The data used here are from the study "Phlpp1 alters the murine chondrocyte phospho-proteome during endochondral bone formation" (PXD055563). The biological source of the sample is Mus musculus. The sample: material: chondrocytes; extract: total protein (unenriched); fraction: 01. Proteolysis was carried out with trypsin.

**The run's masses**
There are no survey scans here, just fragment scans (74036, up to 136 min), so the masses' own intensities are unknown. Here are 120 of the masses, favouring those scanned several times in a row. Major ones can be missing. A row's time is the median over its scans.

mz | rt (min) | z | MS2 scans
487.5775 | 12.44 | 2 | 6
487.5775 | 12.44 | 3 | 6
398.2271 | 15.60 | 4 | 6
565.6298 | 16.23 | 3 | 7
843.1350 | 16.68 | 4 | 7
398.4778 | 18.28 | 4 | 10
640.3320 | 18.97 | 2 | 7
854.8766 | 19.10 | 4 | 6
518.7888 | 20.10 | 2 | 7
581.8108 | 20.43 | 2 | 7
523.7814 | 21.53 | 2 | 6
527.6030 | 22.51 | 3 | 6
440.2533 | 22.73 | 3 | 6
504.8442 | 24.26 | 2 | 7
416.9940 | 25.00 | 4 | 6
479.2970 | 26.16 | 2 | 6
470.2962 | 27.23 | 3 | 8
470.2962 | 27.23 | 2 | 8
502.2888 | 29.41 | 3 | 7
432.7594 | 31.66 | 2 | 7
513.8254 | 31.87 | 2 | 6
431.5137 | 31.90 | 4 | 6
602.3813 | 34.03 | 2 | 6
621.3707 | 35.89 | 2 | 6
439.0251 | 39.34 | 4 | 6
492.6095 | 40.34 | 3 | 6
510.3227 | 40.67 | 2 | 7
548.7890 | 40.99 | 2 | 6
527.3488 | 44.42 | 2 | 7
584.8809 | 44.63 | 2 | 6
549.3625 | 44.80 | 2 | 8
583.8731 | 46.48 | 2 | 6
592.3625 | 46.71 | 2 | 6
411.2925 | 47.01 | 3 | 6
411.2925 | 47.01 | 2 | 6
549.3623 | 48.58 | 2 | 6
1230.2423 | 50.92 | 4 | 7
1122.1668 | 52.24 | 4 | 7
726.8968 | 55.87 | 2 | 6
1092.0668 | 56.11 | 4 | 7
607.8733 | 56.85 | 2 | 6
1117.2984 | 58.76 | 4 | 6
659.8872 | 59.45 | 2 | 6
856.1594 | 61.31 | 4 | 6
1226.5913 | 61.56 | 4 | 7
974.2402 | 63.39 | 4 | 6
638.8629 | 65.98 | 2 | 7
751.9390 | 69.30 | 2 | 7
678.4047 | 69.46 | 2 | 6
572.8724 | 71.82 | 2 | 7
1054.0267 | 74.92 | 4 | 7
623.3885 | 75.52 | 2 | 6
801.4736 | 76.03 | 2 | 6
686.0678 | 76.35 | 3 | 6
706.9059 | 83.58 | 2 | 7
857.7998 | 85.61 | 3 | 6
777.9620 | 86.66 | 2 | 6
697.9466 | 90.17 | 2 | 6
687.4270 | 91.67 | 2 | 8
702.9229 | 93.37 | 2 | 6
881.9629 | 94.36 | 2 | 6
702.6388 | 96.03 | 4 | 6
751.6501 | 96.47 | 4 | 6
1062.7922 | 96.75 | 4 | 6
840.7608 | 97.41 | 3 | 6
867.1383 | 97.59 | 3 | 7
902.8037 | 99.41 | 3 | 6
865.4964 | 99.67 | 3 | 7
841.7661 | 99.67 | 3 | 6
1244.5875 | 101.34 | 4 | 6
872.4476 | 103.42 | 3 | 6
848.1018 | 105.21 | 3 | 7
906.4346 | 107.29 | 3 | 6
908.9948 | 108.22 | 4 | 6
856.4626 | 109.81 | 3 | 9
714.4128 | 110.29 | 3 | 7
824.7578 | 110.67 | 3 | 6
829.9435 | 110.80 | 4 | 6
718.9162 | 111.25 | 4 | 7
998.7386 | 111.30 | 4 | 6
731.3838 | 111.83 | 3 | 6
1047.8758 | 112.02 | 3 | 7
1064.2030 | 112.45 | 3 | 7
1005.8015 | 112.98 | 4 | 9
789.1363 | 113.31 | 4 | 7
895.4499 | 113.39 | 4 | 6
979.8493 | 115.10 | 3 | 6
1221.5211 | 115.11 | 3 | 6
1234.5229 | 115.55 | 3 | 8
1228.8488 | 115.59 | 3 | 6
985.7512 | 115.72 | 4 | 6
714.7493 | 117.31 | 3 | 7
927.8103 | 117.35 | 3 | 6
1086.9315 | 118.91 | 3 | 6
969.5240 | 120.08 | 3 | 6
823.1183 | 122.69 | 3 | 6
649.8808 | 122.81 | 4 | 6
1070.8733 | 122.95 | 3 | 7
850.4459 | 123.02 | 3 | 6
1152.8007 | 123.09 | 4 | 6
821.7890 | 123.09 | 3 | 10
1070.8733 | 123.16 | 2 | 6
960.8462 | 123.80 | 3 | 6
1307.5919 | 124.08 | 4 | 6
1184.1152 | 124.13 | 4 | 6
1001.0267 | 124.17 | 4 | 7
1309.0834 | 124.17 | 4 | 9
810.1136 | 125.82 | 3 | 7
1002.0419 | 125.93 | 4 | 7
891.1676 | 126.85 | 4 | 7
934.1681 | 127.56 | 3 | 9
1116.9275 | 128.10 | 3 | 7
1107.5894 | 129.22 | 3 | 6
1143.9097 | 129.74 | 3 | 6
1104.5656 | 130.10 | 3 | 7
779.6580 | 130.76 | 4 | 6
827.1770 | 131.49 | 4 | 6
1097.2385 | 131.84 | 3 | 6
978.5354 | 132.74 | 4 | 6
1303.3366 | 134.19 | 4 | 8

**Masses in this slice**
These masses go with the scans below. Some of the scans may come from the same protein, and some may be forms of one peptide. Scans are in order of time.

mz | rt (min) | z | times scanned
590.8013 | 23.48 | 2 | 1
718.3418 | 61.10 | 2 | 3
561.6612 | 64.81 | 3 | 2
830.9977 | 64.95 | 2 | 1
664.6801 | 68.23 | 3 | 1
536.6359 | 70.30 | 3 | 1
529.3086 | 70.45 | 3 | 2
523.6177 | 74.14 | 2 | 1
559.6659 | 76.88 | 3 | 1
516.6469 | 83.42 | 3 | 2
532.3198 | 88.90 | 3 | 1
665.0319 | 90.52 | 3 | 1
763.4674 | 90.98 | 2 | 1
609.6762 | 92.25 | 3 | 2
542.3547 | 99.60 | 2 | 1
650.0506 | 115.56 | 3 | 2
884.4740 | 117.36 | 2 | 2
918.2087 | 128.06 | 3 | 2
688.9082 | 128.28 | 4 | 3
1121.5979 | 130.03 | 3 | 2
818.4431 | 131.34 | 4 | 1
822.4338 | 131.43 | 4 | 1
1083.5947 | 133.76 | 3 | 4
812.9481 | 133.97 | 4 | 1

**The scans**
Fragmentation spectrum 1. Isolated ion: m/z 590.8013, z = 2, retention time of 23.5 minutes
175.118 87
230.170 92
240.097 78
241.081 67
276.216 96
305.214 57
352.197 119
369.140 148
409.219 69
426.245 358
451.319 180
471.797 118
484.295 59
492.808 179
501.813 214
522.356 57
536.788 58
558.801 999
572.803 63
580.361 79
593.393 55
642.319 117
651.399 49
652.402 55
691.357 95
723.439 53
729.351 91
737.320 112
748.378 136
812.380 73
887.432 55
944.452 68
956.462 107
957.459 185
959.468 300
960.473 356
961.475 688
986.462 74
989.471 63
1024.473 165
What it could be:
1) (tmtpro)-M(ox)SSEGPPR (0.99)
Marked peaks: 175.118 y1 +R, 426.245 y4 +GPP, 642.319 y6 +SE, 729.351 y7 +S, 812.380 b5, 352.197 y3-NH3, 409.219 y4-NH3, 691.357 b4-CH4SO, 748.378 b5-CH4SO, 558.801 precursor-CH4SO(2+), 305.214 tag ion

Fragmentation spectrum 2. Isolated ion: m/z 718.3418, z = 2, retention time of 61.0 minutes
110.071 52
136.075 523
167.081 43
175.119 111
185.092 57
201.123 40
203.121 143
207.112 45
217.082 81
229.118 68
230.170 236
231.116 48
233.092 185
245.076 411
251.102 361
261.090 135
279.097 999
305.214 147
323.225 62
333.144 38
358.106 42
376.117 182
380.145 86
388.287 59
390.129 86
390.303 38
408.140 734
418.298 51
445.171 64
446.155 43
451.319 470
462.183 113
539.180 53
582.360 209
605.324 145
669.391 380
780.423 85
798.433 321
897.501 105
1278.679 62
What it could be:
1) YDEMVESMK(tmtpro) (0.99)
Marked peaks: 451.319 y1 +K(tmtpro), 582.360 y2 +M, 669.391 y3 +S, 798.433 y4 +E, 897.501 y5 +V, 279.097 b2 +YD, 408.140 b3 +E, 539.180 b4 +M, 780.423 y4-H2O, 261.090 b2-H2O, 390.129 b3-H2O, 251.102 a2, 380.145 a3, 201.123 internal VE-CO, 203.121 internal MV-CO, 217.082 internal ES, 229.118 internal VE, 231.116 internal MV, 245.076 internal DE, 358.106 internal DEM-H2O, 376.117 internal DEM, 136.075 Y immonium, 305.214 tag ion

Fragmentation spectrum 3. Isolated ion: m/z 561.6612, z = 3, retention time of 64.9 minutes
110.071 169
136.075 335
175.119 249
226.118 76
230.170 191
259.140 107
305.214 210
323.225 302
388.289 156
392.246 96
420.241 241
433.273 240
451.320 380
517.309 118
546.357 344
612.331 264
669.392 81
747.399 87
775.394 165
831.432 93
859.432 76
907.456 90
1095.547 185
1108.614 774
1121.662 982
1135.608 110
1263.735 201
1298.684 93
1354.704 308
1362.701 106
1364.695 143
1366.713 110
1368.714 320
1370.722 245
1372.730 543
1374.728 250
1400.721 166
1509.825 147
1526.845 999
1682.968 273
What it could be: not identified

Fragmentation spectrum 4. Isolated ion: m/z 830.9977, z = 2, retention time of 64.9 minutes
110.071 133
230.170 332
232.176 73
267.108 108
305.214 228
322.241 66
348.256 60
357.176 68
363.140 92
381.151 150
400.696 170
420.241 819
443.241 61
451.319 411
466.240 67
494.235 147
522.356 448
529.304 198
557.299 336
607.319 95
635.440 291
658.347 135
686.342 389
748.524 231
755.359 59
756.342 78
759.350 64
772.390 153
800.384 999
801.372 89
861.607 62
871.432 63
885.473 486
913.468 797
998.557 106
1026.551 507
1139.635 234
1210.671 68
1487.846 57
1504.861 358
What it could be:
1) (tmtpro)-DHENIIIAK(tmtpro) (0.99)
Marked peaks: 451.319 y1 +K(tmtpro), 522.356 y2 +A, 635.440 y3 +I, 748.524 y4 +I, 861.607 y5 +I, 420.241 b1 +(tmtpro)-D, 557.299 b2 +H, 686.342 b3 +E, 800.384 b4 +N, 400.696 b4(2+), 913.468 b5 +I, 1026.551 b6 +I, 1139.635 b7 +I, 1210.671 b8 +A, 529.304 a2, 658.347 a3, 772.390 a4, 885.473 a5, 998.557 a6, 267.108 internal HE, 357.176 internal ENI, 363.140 internal HEN-H2O, 381.151 internal HEN, 494.235 internal HENI, 110.071 H immonium, 305.214 tag ion

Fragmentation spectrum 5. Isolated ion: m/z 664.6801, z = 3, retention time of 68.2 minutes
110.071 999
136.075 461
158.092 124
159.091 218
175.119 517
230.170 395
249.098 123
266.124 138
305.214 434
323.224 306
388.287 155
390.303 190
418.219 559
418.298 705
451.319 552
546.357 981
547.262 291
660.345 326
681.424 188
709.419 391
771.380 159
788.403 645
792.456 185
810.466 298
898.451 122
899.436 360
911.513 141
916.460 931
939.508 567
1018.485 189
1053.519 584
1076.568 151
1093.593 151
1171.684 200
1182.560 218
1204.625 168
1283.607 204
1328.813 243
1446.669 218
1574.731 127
What it could be:
1) (tmtpro)-LQYTEHQQLEGWR (0.99)
Marked peaks: 175.119 y1 +R, 418.219 y3 +GW, 547.262 y4 +E, 660.345 y5 +L, 788.403 y6 +Q, 916.460 y7 +Q, 1053.519 y8 +H, 1182.560 y9 +E, 1283.607 y10 +T, 1446.669 y11 +Y, 1574.731 y12 +Q, 418.298 b1 +(tmtpro)-L, 546.357 b2 +Q, 709.419 b3 +Y, 810.466 b4 +T, 939.508 b5 +E, 1076.568 b6 +H, 1204.625 b7 +Q, 158.092 y1-NH3, 771.380 y6-NH3, 898.451 y7-H2O, 899.436 y7-NH3, 792.456 b4-H2O, 390.303 a1, 681.424 a3, 911.513 a5, 266.124 internal HQ, 110.071 H immonium, 136.075 Y immonium, 159.091 W immonium, 305.214 tag ion

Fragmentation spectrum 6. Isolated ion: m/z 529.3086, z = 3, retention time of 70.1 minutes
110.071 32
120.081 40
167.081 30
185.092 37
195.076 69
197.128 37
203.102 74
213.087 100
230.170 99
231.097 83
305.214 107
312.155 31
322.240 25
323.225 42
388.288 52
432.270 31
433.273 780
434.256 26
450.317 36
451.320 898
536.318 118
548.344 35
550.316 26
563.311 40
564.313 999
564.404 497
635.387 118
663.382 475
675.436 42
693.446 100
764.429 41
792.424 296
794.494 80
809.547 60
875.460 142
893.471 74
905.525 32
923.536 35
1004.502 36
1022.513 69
What it could be:
1) (tmtpro)-QMVETELK(tmtpro) (0.99)
Marked peaks: 451.320 y1 +K(tmtpro), 564.404 y2 +L, 693.446 y3 +E, 794.494 y4 +T, 923.536 y5 +E, 433.273 b1 +(tmtpro)-Q, 564.313 b2 +M, 663.382 b3 +V, 792.424 b4 +E, 893.471 b5 +T, 1022.513 b6 +E, 675.436 y3-H2O, 905.525 y5-H2O, 875.460 b5-H2O, 1004.502 b6-H2O, 536.318 a2, 635.387 a3, 764.429 a4, 203.102 internal ET-CO, 213.087 internal ET-H2O, 231.097 internal ET, 305.214 tag ion

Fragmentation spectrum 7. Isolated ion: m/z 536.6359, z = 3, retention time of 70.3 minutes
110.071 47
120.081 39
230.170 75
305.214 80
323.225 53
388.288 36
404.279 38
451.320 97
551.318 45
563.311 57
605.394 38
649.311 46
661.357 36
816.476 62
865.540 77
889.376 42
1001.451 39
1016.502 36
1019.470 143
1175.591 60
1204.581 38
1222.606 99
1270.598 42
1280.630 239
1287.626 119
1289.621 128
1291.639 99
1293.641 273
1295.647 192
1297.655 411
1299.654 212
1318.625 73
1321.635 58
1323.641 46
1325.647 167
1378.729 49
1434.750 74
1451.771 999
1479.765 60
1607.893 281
What it could be:
1) (tmtpro)-QMVETELK(tmtpro) with a sodium ion in place of a proton (+21.982 Da); the site is not settled (0.25)
Marked peaks: 451.320 y1 +K(tmtpro), 816.476 y4 +TE(na)L, 1607.893 precursor, 305.214 tag ion

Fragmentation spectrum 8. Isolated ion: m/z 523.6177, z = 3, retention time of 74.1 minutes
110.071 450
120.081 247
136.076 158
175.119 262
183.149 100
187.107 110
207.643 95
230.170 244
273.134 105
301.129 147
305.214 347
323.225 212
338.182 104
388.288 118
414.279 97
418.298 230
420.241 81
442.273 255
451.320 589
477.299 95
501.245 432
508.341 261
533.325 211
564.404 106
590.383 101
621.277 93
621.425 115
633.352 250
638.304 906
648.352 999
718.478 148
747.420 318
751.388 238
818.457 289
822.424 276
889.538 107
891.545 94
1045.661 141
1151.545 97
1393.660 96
What it could be:
1) (tmtpro)-LDDVAIHYYR (0.99)
Marked peaks: 175.119 y1 +R, 338.182 y2 +Y, 501.245 y3 +Y, 638.304 y4 +H, 751.388 y5 +I, 822.424 y6 +A, 1151.545 y9 +DDV, 418.298 b1 +(tmtpro)-L, 533.325 b2 +D, 648.352 b3 +D, 747.420 b4 +V, 818.457 b5 +A, 621.277 y4-NH3, 273.134 internal HY-CO, 301.129 internal HY, 110.071 H immonium, 136.076 Y immonium, 305.214 tag ion

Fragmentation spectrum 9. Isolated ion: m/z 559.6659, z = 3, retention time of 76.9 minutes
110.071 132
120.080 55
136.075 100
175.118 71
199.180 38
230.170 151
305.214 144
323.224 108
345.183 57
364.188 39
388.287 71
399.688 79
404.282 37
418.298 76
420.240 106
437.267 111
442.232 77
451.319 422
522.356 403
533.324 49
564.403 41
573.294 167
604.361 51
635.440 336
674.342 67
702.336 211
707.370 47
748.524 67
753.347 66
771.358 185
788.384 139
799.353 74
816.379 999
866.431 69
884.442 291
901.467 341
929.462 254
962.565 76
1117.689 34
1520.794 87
Relative to scan 4, the neutral mass is about 16.00 Da heavier. Recurring here: scan 4's b1, y1, y2, y3 and y4. Moved by the same mass: scan 4's b2 to 573.294, b3 to 702.336, b4 to 816.379, b5 to 929.462.
What it could be:
1) (tmtpro)-DH(ox)ENIIIAK(tmtpro) (0.90)
Marked peaks: 451.319 y1 +K(tmtpro), 522.356 y2 +A, 635.440 y3 +I, 748.524 y4 +I, 420.240 b1 +(tmtpro)-D, 573.294 b2 +H(ox), 702.336 b3 +E, 816.379 b4 +N, 929.462 b5 +I, 799.353 b4-NH3, 399.688 b4-H2O(2+), 674.342 a3, 788.384 a4, 901.467 a5, 110.071 H immonium, 305.214 tag ion

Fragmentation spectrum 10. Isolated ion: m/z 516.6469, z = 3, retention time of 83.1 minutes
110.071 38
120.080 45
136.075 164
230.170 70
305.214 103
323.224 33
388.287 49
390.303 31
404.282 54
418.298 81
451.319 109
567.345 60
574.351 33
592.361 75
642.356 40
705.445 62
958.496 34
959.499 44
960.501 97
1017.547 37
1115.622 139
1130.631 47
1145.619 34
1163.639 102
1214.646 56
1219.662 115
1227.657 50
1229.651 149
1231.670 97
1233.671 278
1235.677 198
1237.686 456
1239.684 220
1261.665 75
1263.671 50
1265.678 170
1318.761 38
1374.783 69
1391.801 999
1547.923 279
What it could be:
1) (tmtpro)-IISSIEQK(tmtpro) and a sodium ion in place of a proton (+21.982 Da), position not fixed by the fragments (0.40)
Marked peaks: 451.319 y1 +K(tmtpro), 1017.547 y6, 1130.631 y7 +I, 418.298 b1 +(tmtpro)-I, 705.445 b4 +ISS, 390.303 a1, 1547.923 precursor, 305.214 tag ion

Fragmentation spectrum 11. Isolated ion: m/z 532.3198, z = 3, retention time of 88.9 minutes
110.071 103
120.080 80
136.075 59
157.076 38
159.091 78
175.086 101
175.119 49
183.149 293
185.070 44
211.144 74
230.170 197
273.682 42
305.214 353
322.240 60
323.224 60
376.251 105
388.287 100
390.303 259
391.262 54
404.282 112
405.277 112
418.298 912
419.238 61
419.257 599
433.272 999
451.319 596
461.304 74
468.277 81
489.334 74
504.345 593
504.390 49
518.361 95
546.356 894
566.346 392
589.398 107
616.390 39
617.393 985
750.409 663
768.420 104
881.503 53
What it could be:
1) (tmtpro)-QLAPIW(ox)DK(tmtpro) (0.90)
Marked peaks: 451.319 y1 +K(tmtpro), 566.346 y2 +D, 768.420 y3 +W(ox), 881.503 y4 +I, 433.272 b1 +(tmtpro)-Q, 546.356 b2 +L, 617.393 b3 +A, 750.409 y3-H2O, 405.277 a1, 518.361 a2, 589.398 a3, 183.149 internal PI-CO, 211.144 internal PI, 159.091 W immonium, 305.214 tag ion

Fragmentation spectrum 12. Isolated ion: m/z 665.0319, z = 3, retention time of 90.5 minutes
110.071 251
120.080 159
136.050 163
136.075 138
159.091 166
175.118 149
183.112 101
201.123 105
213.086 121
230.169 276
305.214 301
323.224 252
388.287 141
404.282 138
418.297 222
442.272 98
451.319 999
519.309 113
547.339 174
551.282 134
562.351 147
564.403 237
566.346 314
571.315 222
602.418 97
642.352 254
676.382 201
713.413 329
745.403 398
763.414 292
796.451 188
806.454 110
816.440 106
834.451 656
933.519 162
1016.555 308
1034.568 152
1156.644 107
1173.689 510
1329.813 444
What it could be:
1) (tmtpro)-LEESAVTVM(ox)FDK(tmtpro) (0.99)
Marked peaks: 451.319 y1 +K(tmtpro), 566.346 y2 +D, 713.413 y3 +F, 418.297 b1 +(tmtpro)-L, 547.339 b2 +E, 676.382 b3 +E, 763.414 b4 +S, 834.451 b5 +A, 933.519 b6 +V, 1034.568 b7 +T, 796.451 y4-CH4SO, 571.315 y7-H2O(2+), 745.403 b4-H2O, 816.440 b5-H2O, 1016.555 b7-H2O, 806.454 a5, 183.112 internal VT-H2O, 201.123 internal VT, 120.080 F immonium, 305.214 tag ion

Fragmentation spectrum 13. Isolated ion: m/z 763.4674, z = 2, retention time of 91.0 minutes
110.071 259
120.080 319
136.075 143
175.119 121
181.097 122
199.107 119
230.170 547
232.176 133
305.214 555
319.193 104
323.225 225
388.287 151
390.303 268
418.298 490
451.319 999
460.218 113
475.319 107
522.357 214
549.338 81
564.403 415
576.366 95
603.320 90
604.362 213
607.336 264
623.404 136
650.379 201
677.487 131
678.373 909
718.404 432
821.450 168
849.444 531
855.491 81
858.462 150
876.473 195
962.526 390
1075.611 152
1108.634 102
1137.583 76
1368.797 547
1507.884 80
What it could be:
1) (tmtpro)-LGENMILK(tmtpro) (0.99)
Marked peaks: 451.319 y1 +K(tmtpro), 564.403 y2 +L, 677.487 y3 +I, 1108.634 y7, 418.298 b1 +(tmtpro)-L, 475.319 b2 +G, 604.362 b3 +E, 718.404 b4 +N, 849.444 b5 +M, 962.526 b6 +I, 1075.611 b7 +L, 390.303 a1, 576.366 a3, 821.450 a5, 305.214 tag ion
Probably mixed in: (tmtpro)-STGGAPTFNVTVTMTAK(tmtpro), charge 3, m/z 764.42; its peaks: 522.357 y2, 607.336 b4, 623.404 y3, 678.373 b5, 855.491 y5, 876.473 b7, 1137.583 b9

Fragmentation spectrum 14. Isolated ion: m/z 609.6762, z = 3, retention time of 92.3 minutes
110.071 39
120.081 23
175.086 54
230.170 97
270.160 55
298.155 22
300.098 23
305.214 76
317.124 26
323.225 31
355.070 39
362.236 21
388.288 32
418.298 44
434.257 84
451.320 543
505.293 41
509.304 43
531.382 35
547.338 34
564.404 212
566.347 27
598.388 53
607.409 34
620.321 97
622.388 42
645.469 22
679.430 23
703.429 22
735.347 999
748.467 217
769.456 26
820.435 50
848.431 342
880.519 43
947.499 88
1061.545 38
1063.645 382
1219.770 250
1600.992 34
What it could be:
1) (tmtpro)-EADDIVNW(ox)LK(tmtpro) (0.90)
Marked peaks: 451.320 y1 +K(tmtpro), 564.404 y2 +L, 880.519 y4 +NW(ox), 434.257 b1 +(tmtpro)-E, 505.293 b2 +A, 620.321 b3 +D, 735.347 b4 +D, 848.431 b5 +I, 947.499 b6 +V, 1061.545 b7 +N, 748.467 y3-H2O, 820.435 a5, 317.124 internal NW(ox), 305.214 tag ion

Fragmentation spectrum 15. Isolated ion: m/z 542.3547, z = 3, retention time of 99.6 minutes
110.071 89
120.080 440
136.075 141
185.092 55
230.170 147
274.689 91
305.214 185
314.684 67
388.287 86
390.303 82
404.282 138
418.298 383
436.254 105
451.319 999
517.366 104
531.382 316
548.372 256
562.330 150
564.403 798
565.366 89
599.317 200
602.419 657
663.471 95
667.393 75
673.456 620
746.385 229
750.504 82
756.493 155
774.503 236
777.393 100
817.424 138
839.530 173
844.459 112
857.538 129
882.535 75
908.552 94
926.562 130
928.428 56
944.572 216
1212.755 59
What it could be:
1) (tmtpro)-LIAATTSVLK(tmtpro) (0.99)
Marked peaks: 451.319 y1 +K(tmtpro), 564.403 y2 +L, 663.471 y3 +V, 750.504 y4 +S, 418.298 b1 +(tmtpro)-L, 531.382 b2 +I, 602.419 b3 +A, 673.456 b4 +A, 774.503 b5 +T, 756.493 b5-H2O, 857.538 b6-H2O, 944.572 b7-H2O, 390.303 a1, 305.214 tag ion

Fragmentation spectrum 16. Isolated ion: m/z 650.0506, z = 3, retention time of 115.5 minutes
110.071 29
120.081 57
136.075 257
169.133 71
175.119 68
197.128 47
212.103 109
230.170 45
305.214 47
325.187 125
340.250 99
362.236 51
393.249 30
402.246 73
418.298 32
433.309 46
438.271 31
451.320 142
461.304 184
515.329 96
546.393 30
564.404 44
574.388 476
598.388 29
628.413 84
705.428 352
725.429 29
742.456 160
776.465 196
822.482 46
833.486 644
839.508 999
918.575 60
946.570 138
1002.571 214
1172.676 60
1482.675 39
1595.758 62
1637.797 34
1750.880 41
What it could be:
1) (tmtpro)-GVLMAGLYPNLIQVR (0.99)
Marked peaks: 175.119 y1 +R, 402.246 y3 +QV, 515.329 y4 +I, 628.413 y5 +L, 742.456 y6 +N, 839.508 y7 +P, 1002.571 y8 +Y, 1172.676 y10 +GL, 362.236 b1 +(tmtpro)-G, 461.304 b2 +V, 574.388 b3 +L, 705.428 b4 +M, 776.465 b5 +A, 833.486 b6 +G, 946.570 b7 +L, 725.429 y6-NH3, 822.482 y7-NH3, 433.309 a2, 546.393 a3, 918.575 a7, 212.103 internal PN, 325.187 internal PNL, 438.271 internal PNLI, 136.075 Y immonium, 305.214 tag ion

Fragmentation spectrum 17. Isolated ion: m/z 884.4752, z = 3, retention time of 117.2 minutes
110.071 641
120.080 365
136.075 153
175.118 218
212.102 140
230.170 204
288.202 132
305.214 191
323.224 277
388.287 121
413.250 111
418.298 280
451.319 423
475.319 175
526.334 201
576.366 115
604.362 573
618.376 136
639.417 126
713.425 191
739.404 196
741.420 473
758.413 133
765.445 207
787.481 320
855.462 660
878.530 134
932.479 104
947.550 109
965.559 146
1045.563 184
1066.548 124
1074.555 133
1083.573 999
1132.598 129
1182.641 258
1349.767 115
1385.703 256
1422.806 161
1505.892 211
What it could be:
1) (tmtpro)-IEAFLSHYPVDSSWISPELR with an M+1 precursor (0.90)
Marked peaks: 175.118 y1 +R, 288.202 y2 +L, 1074.555 y9, 1385.703 y12 +PVD, 418.298 b1 +(tmtpro)-I, 618.376 b3 +EA, 765.445 b4 +F, 878.530 b5 +L, 965.559 b6 +S, 947.550 b6-H2O, 110.071 H immonium, 120.080 F immonium, 136.075 Y immonium, 305.214 tag ion

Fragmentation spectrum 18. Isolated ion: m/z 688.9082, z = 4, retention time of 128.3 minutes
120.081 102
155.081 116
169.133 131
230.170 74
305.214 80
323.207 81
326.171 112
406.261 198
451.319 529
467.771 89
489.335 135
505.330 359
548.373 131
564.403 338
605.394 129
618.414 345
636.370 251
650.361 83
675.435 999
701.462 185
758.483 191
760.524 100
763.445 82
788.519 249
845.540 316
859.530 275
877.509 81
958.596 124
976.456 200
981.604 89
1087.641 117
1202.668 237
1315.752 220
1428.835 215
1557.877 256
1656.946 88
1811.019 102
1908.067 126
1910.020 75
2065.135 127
What it could be:
1) (tmtpro)-TVLGIGPGPVELIDEVTGHLK(tmtpro) (0.99)
Marked peaks: 451.319 y1 +K(tmtpro), 564.403 y2 +L, 701.462 y3 +H, 758.483 y4 +G, 859.530 y5 +T, 958.596 y6 +V, 1087.641 y7 +E, 1202.668 y8 +D, 1315.752 y9 +I, 1428.835 y10 +L, 1557.877 y11 +E, 1656.946 y12 +V, 877.509 y13(2+) +P, 1811.019 y14 +G, 1908.067 y15 +P, 406.261 b1 +(tmtpro)-T, 505.330 b2 +V, 618.414 b3 +L, 675.435 b4 +G, 788.519 b5 +I, 845.540 b6 +G, 981.604 b8-H2O, 760.524 a5, 155.081 internal GP, 326.171 internal PVE, 305.214 tag ion

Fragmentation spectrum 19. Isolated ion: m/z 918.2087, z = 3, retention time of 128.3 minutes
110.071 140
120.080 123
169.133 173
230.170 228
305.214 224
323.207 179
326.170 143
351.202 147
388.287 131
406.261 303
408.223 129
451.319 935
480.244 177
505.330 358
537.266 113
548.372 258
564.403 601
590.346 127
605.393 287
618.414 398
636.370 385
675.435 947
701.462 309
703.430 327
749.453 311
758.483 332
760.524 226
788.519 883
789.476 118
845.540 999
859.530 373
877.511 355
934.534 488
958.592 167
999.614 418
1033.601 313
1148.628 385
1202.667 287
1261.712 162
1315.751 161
The same neutral mass as scan 18, in a different charge state and at about the same time. Shared peaks include that scan's y2, y3, y4, y5, y6, y8, y9 and y13(2+).
What it could be:
1) (tmtpro)-TVLGIGPGPVELIDEVTGHLK(tmtpro) (0.99)
Marked peaks: 451.319 y1 +K(tmtpro), 564.403 y2 +L, 701.462 y3 +H, 758.483 y4 +G, 859.530 y5 +T, 958.592 y6 +V, 1202.667 y8 +DE, 1315.751 y9 +I, 877.511 y13(2+), 406.261 b1 +(tmtpro)-T, 505.330 b2 +V, 618.414 b3 +L, 675.435 b4 +G, 788.519 b5 +I, 845.540 b6 +G, 999.614 b8 +PG, 760.524 a5, 326.170 internal PVE, 351.202 internal PGPV, 480.244 internal PGPVE, 110.071 H immonium, 305.214 tag ion

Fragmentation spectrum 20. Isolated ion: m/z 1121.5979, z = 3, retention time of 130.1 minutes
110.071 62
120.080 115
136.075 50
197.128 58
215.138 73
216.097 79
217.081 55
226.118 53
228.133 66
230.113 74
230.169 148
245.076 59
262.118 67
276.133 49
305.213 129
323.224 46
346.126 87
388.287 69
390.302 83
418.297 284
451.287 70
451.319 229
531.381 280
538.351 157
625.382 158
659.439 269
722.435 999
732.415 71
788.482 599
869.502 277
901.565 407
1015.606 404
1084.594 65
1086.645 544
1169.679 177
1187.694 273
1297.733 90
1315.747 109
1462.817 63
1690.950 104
What it could be:
1) (tmtpro)-LLQELNATQFNITDEIMSQFPSSK(tmtpro) (0.99)
Marked peaks: 451.319 y1 +K(tmtpro), 538.351 y2 +S, 625.382 y3 +S, 722.435 y4 +P, 869.502 y5 +F, 1084.594 y7 +SQ, 418.297 b1 +(tmtpro)-L, 531.381 b2 +L, 659.439 b3 +Q, 788.482 b4 +E, 901.565 b5 +L, 1015.606 b6 +N, 1086.645 b7 +A, 1187.694 b8 +T, 1315.747 b9 +Q, 1462.817 b10 +F, 1169.679 b8-H2O, 1297.733 b9-H2O, 390.302 a1, 197.128 internal IT-H2O, 215.138 internal IT, 216.097 internal SQ, 217.081 internal TD, 228.133 internal LN, 230.113 internal TQ, 245.076 internal DE, 262.118 internal FN, 276.133 internal QF, 346.126 internal TDE, 120.080 F immonium, 305.213 tag ion

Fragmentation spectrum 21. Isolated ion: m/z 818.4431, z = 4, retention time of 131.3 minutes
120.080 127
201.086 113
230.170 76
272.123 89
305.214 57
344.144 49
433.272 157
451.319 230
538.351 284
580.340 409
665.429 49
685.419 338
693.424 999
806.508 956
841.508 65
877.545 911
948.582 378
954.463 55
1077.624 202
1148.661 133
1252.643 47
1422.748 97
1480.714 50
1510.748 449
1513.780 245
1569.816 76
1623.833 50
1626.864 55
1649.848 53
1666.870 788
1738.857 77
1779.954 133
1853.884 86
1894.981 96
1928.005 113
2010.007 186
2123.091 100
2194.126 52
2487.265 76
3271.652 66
What it could be: not identified

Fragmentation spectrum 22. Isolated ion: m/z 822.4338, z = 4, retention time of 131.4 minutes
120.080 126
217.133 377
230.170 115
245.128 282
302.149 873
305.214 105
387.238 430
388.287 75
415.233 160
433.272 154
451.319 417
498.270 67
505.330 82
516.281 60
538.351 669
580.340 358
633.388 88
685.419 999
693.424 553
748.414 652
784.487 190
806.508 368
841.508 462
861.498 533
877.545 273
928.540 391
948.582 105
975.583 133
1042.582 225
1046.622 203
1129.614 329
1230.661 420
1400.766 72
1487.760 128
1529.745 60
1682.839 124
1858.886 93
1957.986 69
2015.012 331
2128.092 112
What it could be:
1) (tmtpro)-QFLLAAEAIDDIPFGITSNSGVFSK(tmtpro), carrying a calcium ion in place of two protons (+37.947 Da) at an undetermined site (0.90)
Marked peaks: 451.319 y1 +K(tmtpro), 538.351 y2 +S, 685.419 y3 +F, 784.487 y4 +V, 841.508 y5 +G, 928.540 y6 +S, 1042.582 y7 +N, 1129.614 y8 +S, 1230.661 y9 +T, 1400.766 y11 +GI, 433.272 b1 +(tmtpro)-Q, 580.340 b2 +F, 693.424 b3 +L, 806.508 b4 +L, 877.545 b5 +A, 948.582 b6 +A, 1529.745 b11, 217.133 internal PF-CO, 245.128 internal PF, 302.149 internal PFG, 415.233 internal IPFG, 516.281 internal PFGIT, 120.080 F immonium, 305.214 tag ion

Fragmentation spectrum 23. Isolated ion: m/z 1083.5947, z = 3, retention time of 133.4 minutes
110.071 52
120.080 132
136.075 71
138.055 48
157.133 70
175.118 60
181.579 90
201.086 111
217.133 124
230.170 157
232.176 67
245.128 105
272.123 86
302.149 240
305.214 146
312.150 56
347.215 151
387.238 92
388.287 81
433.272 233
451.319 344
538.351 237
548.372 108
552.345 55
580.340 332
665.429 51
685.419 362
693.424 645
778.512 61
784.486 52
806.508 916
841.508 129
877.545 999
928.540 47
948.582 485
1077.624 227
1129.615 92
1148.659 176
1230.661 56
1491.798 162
Compared with scan 22, the neutral mass is about 37.94 Da lighter. Recurring here: scan 22's y1, y2, y3, y4, y5, y6, y8 and y9. Shifted by that mass: that scan's b11 to 1491.798.
What it could be:
1) (tmtpro)-QFLLAAEAIDDIPFGITSNSGVFSK(tmtpro) (0.99)
Marked peaks: 451.319 y1 +K(tmtpro), 538.351 y2 +S, 685.419 y3 +F, 784.486 y4 +V, 841.508 y5 +G, 928.540 y6 +S, 1129.615 y8 +SN, 1230.661 y9 +T, 433.272 b1 +(tmtpro)-Q, 580.340 b2 +F, 693.424 b3 +L, 806.508 b4 +L, 877.545 b5 +A, 948.582 b6 +A, 1077.624 b7 +E, 1148.659 b8 +A, 1491.798 b11 +IDD, 552.345 a2, 665.429 a3, 778.512 a4, 201.086 internal AE, 217.133 internal PF-CO, 245.128 internal PF, 272.123 internal AAE, 302.149 internal PFG, 120.080 F immonium, 305.214 tag ion

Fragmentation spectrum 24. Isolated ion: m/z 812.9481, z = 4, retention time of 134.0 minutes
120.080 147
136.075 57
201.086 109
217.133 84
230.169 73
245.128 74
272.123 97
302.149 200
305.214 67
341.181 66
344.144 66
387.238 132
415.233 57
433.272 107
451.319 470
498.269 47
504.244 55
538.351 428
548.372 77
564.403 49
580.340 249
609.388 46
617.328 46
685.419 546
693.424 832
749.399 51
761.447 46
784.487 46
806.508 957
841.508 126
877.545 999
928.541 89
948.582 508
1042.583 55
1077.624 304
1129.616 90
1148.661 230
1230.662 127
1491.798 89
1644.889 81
Same neutral mass as scan 23, at another charge. The peaks in common include scan 23's y1, y2, y3, y4, y5, y6, y8 and y9.
What it could be:
1) (tmtpro)-QFLLAAEAIDDIPFGITSNSGVFSK(tmtpro) (0.99)
Marked peaks: 451.319 y1 +K(tmtpro), 538.351 y2 +S, 685.419 y3 +F, 784.487 y4 +V, 841.508 y5 +G, 928.541 y6 +S, 1042.583 y7 +N, 1129.616 y8 +S, 1230.662 y9 +T, 1644.889 y13, 433.272 b1 +(tmtpro)-Q, 580.340 b2 +F, 693.424 b3 +L, 806.508 b4 +L, 877.545 b5 +A, 948.582 b6 +A, 1077.624 b7 +E, 1148.661 b8 +A, 1491.798 b11 +IDD, 201.086 internal AE, 217.133 internal PF-CO, 245.128 internal PF, 272.123 internal AAE, 302.149 internal PFG, 344.144 internal IDD, 415.233 internal IPFG, 120.080 F immonium, 305.214 tag ion

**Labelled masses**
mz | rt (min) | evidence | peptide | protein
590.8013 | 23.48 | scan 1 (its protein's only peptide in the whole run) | (tmtpro)-M(ox)SSEGPPR | Atxn2 (rests on one peptide)
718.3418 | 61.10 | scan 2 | YDEMVESMK(tmtpro) | Ywhae
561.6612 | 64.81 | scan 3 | unassigned | -
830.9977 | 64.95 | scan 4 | (tmtpro)-DHENIIIAK(tmtpro) | P4hb
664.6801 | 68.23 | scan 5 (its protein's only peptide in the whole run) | (tmtpro)-LQYTEHQQLEGWR | Tfcp2 (rests on one peptide)
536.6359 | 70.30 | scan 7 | (tmtpro)-QMVETELK(tmtpro) plus a sodium ion in place of a proton (+21.982 Da), site not determined (only a guess) | Ywhae, if the peptide is right
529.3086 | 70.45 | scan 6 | (tmtpro)-QMVETELK(tmtpro) | Ywhae
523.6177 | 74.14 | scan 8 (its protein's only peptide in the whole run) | (tmtpro)-LDDVAIHYYR | Frmd6 (rests on one peptide)
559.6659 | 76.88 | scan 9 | (tmtpro)-DH(ox)ENIIIAK(tmtpro) | P4hb
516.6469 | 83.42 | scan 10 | (tmtpro)-IISSIEQK(tmtpro), carrying a sodium ion in place of a proton (+21.982 Da) at an undetermined site (only a guess) | Ywhae, if the peptide is right
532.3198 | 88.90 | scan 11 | (tmtpro)-QLAPIW(ox)DK(tmtpro) | P4hb
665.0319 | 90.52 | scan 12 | (tmtpro)-LEESAVTVM(ox)FDK(tmtpro) | Mat2b
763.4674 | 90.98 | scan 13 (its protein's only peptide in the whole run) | (tmtpro)-LGENMILK(tmtpro) | Tsfm (rests on one peptide)
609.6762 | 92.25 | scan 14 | (tmtpro)-EADDIVNW(ox)LK(tmtpro) | P4hb
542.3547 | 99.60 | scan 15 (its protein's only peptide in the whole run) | (tmtpro)-LIAATTSVLK(tmtpro) | Ccnc (rests on one peptide)
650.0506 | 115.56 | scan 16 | (tmtpro)-GVLMAGLYPNLIQVR | Dhx30
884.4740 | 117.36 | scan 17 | (tmtpro)-IEAFLSHYPVDSSWISPELR with an M+1 precursor | Dhx30
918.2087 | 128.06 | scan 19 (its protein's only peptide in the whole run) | (tmtpro)-TVLGIGPGPVELIDEVTGHLK(tmtpro) | Ptrh2 (rests on one peptide)
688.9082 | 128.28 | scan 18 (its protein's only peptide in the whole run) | (tmtpro)-TVLGIGPGPVELIDEVTGHLK(tmtpro) | Ptrh2 (rests on one peptide)
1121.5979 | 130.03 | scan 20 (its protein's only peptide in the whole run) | (tmtpro)-LLQELNATQFNITDEIMSQFPSSK(tmtpro) | Tgfb1i1 (rests on one peptide)
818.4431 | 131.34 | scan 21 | unassigned | -
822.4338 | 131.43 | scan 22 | (tmtpro)-QFLLAAEAIDDIPFGITSNSGVFSK(tmtpro) plus a calcium ion in place of two protons (+37.947 Da), site not determined | P4hb
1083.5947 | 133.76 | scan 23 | (tmtpro)-QFLLAAEAIDDIPFGITSNSGVFSK(tmtpro) | P4hb
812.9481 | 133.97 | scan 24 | (tmtpro)-QFLLAAEAIDDIPFGITSNSGVFSK(tmtpro) | P4hb

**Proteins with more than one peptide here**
- Scans 2 and 6: 2 peptides of 14-3-3 protein epsilon (Ywhae, P62259). These scans cover residues 20-28 and 87-94 of its 255 residues. Scans 7 and 10 may belong here too.
- Scans 4, 9, 11, 14, 22, 23 and 24: 4 peptides of Protein disulfide-isomerase (P4hb, P09103). These scans cover residues 123-132, 173-197, 404-411 and 418-426 of its 509 residues.
- Scans 16 and 17: 2 peptides of ATP-dependent RNA helicase DHX30 (Dhx30, Q99PU8). These scans cover residues 381-400 and 1040-1054 of its 1217 residues.